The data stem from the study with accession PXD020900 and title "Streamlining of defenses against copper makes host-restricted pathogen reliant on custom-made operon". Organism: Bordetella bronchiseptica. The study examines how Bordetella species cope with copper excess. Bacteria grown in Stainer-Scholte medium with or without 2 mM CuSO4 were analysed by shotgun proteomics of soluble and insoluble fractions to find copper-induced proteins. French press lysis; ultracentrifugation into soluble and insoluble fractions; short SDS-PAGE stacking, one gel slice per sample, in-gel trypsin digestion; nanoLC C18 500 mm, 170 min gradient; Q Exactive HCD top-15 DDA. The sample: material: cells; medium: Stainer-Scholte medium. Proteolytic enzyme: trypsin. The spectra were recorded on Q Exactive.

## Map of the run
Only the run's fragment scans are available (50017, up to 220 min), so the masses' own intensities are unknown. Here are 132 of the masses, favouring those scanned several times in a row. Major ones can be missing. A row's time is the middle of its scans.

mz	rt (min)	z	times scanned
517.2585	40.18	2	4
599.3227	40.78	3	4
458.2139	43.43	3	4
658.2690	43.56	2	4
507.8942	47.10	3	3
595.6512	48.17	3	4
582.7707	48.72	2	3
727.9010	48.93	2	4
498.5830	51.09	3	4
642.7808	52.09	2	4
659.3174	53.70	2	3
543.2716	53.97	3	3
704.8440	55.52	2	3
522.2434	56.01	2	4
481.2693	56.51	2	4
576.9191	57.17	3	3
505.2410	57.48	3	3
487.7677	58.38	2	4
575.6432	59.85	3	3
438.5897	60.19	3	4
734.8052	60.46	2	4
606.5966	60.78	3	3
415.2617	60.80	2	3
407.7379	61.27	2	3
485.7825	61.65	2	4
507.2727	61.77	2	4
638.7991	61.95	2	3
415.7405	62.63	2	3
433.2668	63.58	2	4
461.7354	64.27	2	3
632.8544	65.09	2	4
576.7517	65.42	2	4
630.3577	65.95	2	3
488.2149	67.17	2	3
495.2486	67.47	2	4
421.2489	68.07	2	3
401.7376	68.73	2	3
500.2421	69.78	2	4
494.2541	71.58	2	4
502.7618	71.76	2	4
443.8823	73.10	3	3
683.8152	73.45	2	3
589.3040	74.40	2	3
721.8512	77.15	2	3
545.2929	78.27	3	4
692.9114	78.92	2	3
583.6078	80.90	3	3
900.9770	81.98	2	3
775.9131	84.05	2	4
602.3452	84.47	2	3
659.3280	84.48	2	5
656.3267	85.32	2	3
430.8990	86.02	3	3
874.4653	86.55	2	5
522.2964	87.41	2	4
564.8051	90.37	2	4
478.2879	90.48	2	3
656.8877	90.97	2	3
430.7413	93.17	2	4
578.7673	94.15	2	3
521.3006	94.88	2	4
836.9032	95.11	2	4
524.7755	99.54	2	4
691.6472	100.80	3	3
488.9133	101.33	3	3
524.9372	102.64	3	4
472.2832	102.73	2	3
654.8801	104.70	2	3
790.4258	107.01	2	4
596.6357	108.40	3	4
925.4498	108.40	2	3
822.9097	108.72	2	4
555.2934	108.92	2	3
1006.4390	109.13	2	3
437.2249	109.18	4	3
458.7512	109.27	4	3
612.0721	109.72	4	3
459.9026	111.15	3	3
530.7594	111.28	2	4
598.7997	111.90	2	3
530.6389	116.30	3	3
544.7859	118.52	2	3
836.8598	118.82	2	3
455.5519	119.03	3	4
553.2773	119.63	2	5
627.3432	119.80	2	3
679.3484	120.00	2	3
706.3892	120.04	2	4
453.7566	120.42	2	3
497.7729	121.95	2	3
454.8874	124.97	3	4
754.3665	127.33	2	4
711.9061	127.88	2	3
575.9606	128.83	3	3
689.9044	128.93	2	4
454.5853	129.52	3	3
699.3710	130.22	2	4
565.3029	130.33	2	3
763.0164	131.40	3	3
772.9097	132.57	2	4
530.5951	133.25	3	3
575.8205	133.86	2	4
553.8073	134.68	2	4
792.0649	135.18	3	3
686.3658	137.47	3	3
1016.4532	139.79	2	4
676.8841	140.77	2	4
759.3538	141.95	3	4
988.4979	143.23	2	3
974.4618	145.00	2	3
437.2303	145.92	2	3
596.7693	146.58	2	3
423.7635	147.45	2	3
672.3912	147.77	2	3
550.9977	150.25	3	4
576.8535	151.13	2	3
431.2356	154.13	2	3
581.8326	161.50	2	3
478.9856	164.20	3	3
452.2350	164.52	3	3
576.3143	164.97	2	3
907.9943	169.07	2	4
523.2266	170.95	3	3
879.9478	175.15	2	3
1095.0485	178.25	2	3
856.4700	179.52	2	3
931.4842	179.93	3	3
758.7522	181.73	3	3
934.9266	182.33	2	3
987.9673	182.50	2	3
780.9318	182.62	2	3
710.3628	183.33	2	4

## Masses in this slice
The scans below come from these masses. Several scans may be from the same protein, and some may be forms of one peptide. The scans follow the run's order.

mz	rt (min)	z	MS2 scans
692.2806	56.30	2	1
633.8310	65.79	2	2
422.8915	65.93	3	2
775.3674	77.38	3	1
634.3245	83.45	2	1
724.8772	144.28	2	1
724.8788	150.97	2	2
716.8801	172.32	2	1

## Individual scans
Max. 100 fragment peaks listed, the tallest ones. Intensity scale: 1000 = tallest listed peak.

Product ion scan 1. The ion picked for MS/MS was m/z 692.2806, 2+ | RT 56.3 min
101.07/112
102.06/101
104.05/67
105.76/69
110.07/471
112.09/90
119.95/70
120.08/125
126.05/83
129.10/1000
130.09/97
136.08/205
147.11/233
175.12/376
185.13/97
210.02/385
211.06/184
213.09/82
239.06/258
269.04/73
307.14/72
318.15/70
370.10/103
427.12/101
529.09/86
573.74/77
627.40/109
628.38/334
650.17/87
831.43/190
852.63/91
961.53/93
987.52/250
Labelled peaks: no assignments
ID: unassigned

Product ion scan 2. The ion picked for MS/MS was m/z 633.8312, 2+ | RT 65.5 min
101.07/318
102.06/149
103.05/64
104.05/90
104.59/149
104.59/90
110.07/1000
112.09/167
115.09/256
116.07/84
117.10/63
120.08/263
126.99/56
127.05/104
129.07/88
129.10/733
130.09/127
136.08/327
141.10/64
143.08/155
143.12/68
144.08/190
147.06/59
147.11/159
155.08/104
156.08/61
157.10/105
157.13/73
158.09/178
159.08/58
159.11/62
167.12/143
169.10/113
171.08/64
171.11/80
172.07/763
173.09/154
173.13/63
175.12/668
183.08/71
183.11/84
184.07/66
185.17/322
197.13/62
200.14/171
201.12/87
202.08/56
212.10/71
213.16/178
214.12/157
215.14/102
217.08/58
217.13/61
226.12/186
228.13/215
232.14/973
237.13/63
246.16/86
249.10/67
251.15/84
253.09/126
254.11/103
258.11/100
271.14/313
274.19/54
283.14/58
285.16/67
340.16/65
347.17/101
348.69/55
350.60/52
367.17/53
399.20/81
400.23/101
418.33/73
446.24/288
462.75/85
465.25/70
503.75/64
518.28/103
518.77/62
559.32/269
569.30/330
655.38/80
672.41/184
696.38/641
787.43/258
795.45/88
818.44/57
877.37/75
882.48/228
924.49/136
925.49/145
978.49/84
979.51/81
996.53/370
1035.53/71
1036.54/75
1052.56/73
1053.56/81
Labelled peaks: 175.12 y1 +R; 232.14 y2 +G; 347.17 y3 +D; 446.24 y4 +V; 559.32 y5 +I; 696.38 y6 +H; 348.69 y6^2+; 795.45 y7 +V; 882.48 y8 +S; 996.53 y9 +N; 172.07 b2 +NG; 271.14 b3 +V; 1035.53 b10; 158.09 y1-NH3; 254.11 b3-NH3; 367.17 b4-H2O; 144.08 a2; 465.25 internal HIVD; 110.07 imm H; 112.09 imm R-NH3; 1036.54 b10 iso1
ID: NGVNSVHIVDGR, 0.99
Protein: Acetylglutamate kinase (argB, Q7WEW1)

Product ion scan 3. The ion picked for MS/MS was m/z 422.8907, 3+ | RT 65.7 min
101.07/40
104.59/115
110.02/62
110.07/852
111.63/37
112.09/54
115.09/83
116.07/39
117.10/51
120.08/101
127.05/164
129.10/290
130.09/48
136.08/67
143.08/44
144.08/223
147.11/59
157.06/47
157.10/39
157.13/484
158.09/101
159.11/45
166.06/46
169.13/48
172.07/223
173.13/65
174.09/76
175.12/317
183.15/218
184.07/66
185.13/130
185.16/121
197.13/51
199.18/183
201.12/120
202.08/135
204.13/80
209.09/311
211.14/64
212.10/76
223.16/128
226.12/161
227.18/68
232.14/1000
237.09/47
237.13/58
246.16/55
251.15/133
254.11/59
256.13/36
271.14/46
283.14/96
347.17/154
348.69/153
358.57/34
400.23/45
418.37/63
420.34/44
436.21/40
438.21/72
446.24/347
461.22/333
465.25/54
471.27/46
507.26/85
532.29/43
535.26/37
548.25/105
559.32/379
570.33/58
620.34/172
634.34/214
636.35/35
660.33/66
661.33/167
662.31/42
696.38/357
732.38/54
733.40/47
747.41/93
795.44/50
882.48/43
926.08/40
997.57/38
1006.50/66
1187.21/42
Same neutral mass as scan 2, in a different charge state and at about the same time. Shared peaks include that scan's y2, y3, y4, y5, y6, y6^2+, y7 and y8.
Labelled peaks: 175.12 y1 +R; 232.14 y2 +G; 347.17 y3 +D; 174.09 y3^2+; 446.24 y4 +V; 559.32 y5 +I; 696.38 y6 +H; 348.69 y6^2+; 795.44 y7 +V; 882.48 y8 +S; 172.07 b2 +NG; 271.14 b3 +V; 158.09 y1-NH3; 254.11 b3-NH3; 144.08 a2; 129.10 internal GV-CO; 157.10 internal GV; 184.07 internal NS-H2O; 202.08 internal NS; 223.16 internal HI-CO; 237.13 internal VH; 251.15 internal HI; 438.21 internal NSVH; 465.25 internal HIVD; 110.07 imm H; 112.09 imm R-NH3
ID: NGVNSVHIVDGR, 0.99
Protein: Acetylglutamate kinase (argB, Q7WEW1)

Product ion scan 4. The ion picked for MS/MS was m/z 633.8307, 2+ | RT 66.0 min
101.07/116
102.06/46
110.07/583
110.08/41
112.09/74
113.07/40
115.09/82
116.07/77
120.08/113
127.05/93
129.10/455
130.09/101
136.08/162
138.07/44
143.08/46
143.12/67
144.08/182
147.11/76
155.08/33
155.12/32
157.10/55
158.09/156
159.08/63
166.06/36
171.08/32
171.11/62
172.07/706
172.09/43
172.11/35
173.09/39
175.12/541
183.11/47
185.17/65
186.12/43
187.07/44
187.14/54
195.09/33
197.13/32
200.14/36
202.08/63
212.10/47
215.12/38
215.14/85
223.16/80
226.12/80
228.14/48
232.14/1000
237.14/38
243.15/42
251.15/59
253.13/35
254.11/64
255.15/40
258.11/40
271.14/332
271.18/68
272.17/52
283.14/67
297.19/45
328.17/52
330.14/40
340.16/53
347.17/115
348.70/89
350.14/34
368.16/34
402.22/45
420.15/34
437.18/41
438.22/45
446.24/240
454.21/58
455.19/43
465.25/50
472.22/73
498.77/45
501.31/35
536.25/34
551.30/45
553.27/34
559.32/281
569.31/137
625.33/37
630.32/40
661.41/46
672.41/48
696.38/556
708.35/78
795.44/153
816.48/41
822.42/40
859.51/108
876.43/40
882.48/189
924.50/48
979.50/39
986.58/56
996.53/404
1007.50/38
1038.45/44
The same precursor as scan 2. Shared peaks include scan 2's y3, y4, y5, y6, y6^2+, y7, y8 and y9.
Labelled peaks: 175.12 y1 +R; 232.14 y2 +G; 347.17 y3 +D; 446.24 y4 +V; 559.32 y5 +I; 696.38 y6 +H; 348.70 y6^2+; 795.44 y7 +V; 882.48 y8 +S; 996.53 y9 +N; 498.77 y9^2+; 172.07 b2 +NG; 271.14 b3 +V; 472.22 b5 +NS; 708.35 b7 +VH; 158.09 y1-NH3; 330.14 y3-NH3; 979.50 y9-NH3; 253.13 b3-H2O; 254.11 b3-NH3; 368.16 b4-NH3; 454.21 b5-H2O; 455.19 b5-NH3; 553.27 b6-H2O; 144.08 a2; 243.15 a3; 625.33 p-NH3^2+; 129.10 internal GV-CO; 157.10 internal GV; 202.08 internal NS; 223.16 internal HI-CO; 237.14 internal VH; 251.15 internal HI; 465.25 internal HIVD; 110.07 imm H; 112.09 imm R-NH3
ID: NGVNSVHIVDGR, 0.99
Protein: Acetylglutamate kinase (argB, Q7WEW1)

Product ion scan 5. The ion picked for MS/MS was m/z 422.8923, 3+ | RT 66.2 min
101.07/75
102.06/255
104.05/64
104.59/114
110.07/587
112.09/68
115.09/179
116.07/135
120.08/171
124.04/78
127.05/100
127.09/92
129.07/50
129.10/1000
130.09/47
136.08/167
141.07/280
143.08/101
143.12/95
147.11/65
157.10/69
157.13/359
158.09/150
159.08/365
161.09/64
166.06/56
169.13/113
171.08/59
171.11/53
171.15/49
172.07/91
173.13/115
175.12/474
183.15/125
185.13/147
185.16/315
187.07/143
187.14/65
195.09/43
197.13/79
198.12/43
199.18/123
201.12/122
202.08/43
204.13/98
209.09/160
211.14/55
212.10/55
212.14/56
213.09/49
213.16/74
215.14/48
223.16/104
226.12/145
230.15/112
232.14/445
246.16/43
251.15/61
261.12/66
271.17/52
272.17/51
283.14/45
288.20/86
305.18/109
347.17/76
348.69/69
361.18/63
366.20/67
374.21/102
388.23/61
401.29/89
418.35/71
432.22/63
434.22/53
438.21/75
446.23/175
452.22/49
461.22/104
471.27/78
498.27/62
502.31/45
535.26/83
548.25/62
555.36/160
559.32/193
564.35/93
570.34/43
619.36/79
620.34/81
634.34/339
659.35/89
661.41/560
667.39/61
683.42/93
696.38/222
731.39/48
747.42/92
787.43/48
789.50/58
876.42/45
The same precursor as scan 3. The peaks in common include that scan's b2, y1, y2, y3, y4, y5, y6 and y6^2+.
Labelled peaks: 175.12 y1 +R; 232.14 y2 +G; 347.17 y3 +D; 446.23 y4 +V; 559.32 y5 +I; 696.38 y6 +H; 348.69 y6^2+; 172.07 b2 +NG; 158.09 y1-NH3; 110.07 imm H; 112.09 imm R-NH3
ID: NGVNSVHIVDGR, 0.90
Protein: Acetylglutamate kinase (argB, Q7WEW1)

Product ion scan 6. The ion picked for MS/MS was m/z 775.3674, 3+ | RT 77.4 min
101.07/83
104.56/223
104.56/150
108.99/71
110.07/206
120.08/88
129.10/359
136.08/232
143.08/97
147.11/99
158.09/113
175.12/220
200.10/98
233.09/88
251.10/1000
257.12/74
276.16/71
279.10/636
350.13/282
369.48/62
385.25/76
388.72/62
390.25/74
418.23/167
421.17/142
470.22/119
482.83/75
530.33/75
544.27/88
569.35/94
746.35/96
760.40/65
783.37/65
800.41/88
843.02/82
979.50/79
Labelled peaks: no assignments
ID: none found

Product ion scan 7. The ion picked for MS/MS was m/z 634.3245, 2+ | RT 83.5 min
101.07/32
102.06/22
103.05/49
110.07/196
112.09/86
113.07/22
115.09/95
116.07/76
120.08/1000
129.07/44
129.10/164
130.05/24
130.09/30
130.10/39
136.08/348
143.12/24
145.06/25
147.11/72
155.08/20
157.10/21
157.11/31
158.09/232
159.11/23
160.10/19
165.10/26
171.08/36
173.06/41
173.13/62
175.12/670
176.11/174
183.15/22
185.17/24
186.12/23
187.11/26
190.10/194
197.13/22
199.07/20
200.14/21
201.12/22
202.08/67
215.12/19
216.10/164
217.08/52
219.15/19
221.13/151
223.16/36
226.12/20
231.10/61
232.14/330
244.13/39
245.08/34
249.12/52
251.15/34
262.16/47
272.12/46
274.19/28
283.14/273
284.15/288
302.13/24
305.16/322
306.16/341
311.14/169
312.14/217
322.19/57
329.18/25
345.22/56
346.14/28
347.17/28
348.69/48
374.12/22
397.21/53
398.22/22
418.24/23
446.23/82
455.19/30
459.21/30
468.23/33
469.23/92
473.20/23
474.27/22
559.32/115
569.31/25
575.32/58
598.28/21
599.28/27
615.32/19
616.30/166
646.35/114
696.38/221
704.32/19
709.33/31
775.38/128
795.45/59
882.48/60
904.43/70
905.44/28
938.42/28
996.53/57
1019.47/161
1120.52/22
Against scan 5, the neutral mass is about 0.98 Da heavier. The peaks in common include scan 5's y1, y2, y3, y4, y5, y6 and y6^2+. Moved by the same mass: that scan's b2 to 173.06.
Labelled peaks: 175.12 y1 +R; 232.14 y2 +G; 347.17 y3 +D; 446.23 y4 +V; 559.32 y5 +I; 696.38 y6 +H; 348.69 y6^2+; 795.45 y7 +V; 882.48 y8 +S; 996.53 y9 +N; 173.06 b2 +N(deam)G; 272.12 b3 +V; 473.20 b5 +NS; 709.33 b7 +VH; 157.11 y1-H2O; 158.09 y1-NH3; 215.12 y2-NH3; 455.19 b5-H2O; 1019.47 b10-NH3; 145.06 a2; 244.13 a3; 110.07 imm H; 112.09 imm R-NH3
ID: N(deam)GVNSVHIVDGR, 0.98
Protein: Acetylglutamate kinase (argB, Q7WEW1)

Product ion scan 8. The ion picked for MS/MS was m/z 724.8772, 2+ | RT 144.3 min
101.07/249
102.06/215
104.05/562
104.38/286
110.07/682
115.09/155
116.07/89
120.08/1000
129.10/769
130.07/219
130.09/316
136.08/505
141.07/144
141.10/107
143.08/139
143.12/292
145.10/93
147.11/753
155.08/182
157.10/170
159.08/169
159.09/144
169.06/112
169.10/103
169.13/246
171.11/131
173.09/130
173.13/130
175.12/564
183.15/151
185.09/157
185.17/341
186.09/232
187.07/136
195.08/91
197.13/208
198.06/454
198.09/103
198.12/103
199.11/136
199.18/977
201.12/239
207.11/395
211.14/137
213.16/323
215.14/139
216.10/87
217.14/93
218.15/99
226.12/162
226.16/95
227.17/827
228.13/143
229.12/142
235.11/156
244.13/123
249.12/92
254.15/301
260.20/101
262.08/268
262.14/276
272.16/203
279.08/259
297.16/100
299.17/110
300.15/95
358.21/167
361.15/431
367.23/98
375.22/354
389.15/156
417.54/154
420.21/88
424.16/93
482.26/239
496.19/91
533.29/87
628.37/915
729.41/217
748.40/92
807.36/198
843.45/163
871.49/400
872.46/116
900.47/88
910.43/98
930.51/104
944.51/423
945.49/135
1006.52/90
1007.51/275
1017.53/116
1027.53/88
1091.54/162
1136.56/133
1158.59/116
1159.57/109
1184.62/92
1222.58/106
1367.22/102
Labelled peaks: 147.11 y1 +K; 262.14 y2 +D; 375.22 y3 +L; 628.37 y6 +PGV; 729.41 y7 +T; 843.45 y8 +N; 944.51 y9 +T; 1091.54 y10 +M(ox); 1222.58 y11 +M; 227.17 b2 +LL; 358.21 b3 +M; 129.10 y1-H2O; 130.09 y1-NH3; 244.13 y2-H2O; 1158.59 y11-CH4SO; 199.18 a2; 254.15 internal PGV; 367.23 internal PGVL; 482.26 internal PGVLD; 104.05 imm M
ID: LLMM(ox)TNTPGVLDK, 0.99
Protein: Acetylglutamate kinase (argB, Q7WEW1)

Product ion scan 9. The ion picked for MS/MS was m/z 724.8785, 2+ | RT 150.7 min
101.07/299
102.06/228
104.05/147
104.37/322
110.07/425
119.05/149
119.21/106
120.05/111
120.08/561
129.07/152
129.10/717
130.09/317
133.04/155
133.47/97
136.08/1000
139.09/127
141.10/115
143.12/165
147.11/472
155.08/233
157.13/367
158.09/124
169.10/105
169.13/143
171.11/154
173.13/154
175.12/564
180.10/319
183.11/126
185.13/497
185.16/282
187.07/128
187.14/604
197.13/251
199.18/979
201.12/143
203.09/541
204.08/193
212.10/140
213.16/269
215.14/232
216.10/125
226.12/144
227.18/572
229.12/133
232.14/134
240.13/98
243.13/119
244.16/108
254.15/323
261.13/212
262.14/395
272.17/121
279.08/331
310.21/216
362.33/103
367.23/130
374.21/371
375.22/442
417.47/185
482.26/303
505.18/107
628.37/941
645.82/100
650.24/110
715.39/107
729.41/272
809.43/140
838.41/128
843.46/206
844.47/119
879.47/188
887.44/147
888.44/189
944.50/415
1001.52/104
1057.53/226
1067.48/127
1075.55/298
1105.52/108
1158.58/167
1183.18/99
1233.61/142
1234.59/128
The same precursor as scan 8, but 6 min later. A modification may sit on another residue here, which would move the fragments between the two sites. Recurring here: scan 8's b2, y1, y2, y3, y6, y8 and y9.
Labelled peaks: 147.11 y1 +K; 262.14 y2 +D; 375.22 y3 +L; 628.37 y6 +PGV; 843.46 y8 +NT; 944.50 y9 +T; 1075.55 y10 +M; 227.18 b2 +LL; 374.21 b3 +M(ox); 129.10 y1-H2O; 130.09 y1-NH3; 1057.53 y10-H2O; 1158.58 y11-CH4SO; 310.21 b3-CH4SO; 199.18 a2; 254.15 internal PGV; 367.23 internal PGVL; 482.26 internal PGVLD; 104.05 imm M
ID: LLM(ox)MTNTPGVLDK, 0.99
Protein: Acetylglutamate kinase (argB, Q7WEW1)

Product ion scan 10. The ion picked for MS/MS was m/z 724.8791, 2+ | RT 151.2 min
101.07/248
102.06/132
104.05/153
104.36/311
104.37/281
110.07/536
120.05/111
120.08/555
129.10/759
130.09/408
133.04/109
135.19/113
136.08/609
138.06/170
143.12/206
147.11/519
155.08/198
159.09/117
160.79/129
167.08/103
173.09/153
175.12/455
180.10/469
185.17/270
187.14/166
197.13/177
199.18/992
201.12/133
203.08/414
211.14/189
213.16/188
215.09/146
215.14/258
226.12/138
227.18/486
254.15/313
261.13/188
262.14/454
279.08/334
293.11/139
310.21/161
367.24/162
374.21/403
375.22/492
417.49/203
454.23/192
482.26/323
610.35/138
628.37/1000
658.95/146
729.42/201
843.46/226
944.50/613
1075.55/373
Same precursor as scan 9. Shared peaks include scan 9's b3, y1, y2, y3, y6, y8, y9 and y10.
Labelled peaks: 147.11 y1 +K; 262.14 y2 +D; 375.22 y3 +L; 628.37 y6 +PGV; 729.42 y7 +T; 843.46 y8 +N; 944.50 y9 +T; 1075.55 y10 +M; 227.18 b2 +LL; 374.21 b3 +M(ox); 129.10 y1-H2O; 130.09 y1-NH3; 610.35 y6-H2O; 310.21 b3-CH4SO; 199.18 a2; 254.15 internal PGV; 367.24 internal PGVL; 482.26 internal PGVLD; 104.05 imm M
ID: LLM(ox)MTNTPGVLDK, 0.99
Protein: Acetylglutamate kinase (argB, Q7WEW1)

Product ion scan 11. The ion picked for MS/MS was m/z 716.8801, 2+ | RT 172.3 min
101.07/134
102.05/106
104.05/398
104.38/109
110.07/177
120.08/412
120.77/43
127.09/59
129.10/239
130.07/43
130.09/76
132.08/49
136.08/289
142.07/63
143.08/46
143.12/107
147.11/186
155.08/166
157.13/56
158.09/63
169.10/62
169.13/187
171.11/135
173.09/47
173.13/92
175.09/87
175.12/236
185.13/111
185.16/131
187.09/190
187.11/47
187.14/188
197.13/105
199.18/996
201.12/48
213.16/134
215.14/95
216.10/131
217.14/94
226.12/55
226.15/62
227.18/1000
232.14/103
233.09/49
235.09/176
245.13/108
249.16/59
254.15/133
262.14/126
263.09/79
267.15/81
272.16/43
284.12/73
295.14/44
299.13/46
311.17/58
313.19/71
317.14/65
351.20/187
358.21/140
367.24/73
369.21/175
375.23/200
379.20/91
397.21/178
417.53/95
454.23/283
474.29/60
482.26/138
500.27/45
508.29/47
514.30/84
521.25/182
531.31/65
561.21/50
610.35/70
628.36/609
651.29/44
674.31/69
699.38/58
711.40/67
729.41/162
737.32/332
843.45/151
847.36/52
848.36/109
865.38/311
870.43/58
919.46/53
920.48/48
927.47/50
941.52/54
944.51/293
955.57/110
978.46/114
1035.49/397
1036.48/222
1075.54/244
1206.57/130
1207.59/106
Compared with scan 8, the neutral mass is about 15.99 Da lighter. The peaks in common include scan 8's b3, y1, y2, y3, y6, y7, y8 and y9. Moved by the same mass: scan 8's y10 to 1075.54, y11 to 1206.57.
Labelled peaks: 147.11 y1 +K; 262.14 y2 +D; 375.23 y3 +L; 474.29 y4 +V; 531.31 y5 +G; 628.36 y6 +P; 729.41 y7 +T; 843.45 y8 +N; 944.51 y9 +T; 1075.54 y10 +M; 1206.57 y11 +M; 227.18 b2 +LL; 358.21 b3 +M; 129.10 y1-H2O; 130.09 y1-NH3; 610.35 y6-H2O; 711.40 y7-H2O; 927.47 y9-NH3; 199.18 a2; 254.15 internal PGV; 299.13 internal TNT-H2O; 317.14 internal TNT; 367.24 internal PGVL; 482.26 internal PGVLD; 104.05 imm M
ID: LLMMTNTPGVLDK, 0.99
Protein: Acetylglutamate kinase (argB, Q7WEW1)

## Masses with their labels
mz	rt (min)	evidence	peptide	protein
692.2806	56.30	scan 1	unknown	-
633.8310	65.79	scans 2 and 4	NGVNSVHIVDGR	argB
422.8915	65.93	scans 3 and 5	NGVNSVHIVDGR	argB
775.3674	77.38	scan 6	unknown	-
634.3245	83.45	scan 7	N(deam)GVNSVHIVDGR	argB
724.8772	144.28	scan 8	LLMM(ox)TNTPGVLDK	argB
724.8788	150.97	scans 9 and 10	LLM(ox)MTNTPGVLDK	argB
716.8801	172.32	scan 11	LLMMTNTPGVLDK	argB

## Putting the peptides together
- Scans 2, 3, 4, 5, 7, 8, 9, 10 and 11: 2 peptides of Acetylglutamate kinase (argB, Q7WEW1). These scans cover residues 216-228 and 267-278 of its 300 residues.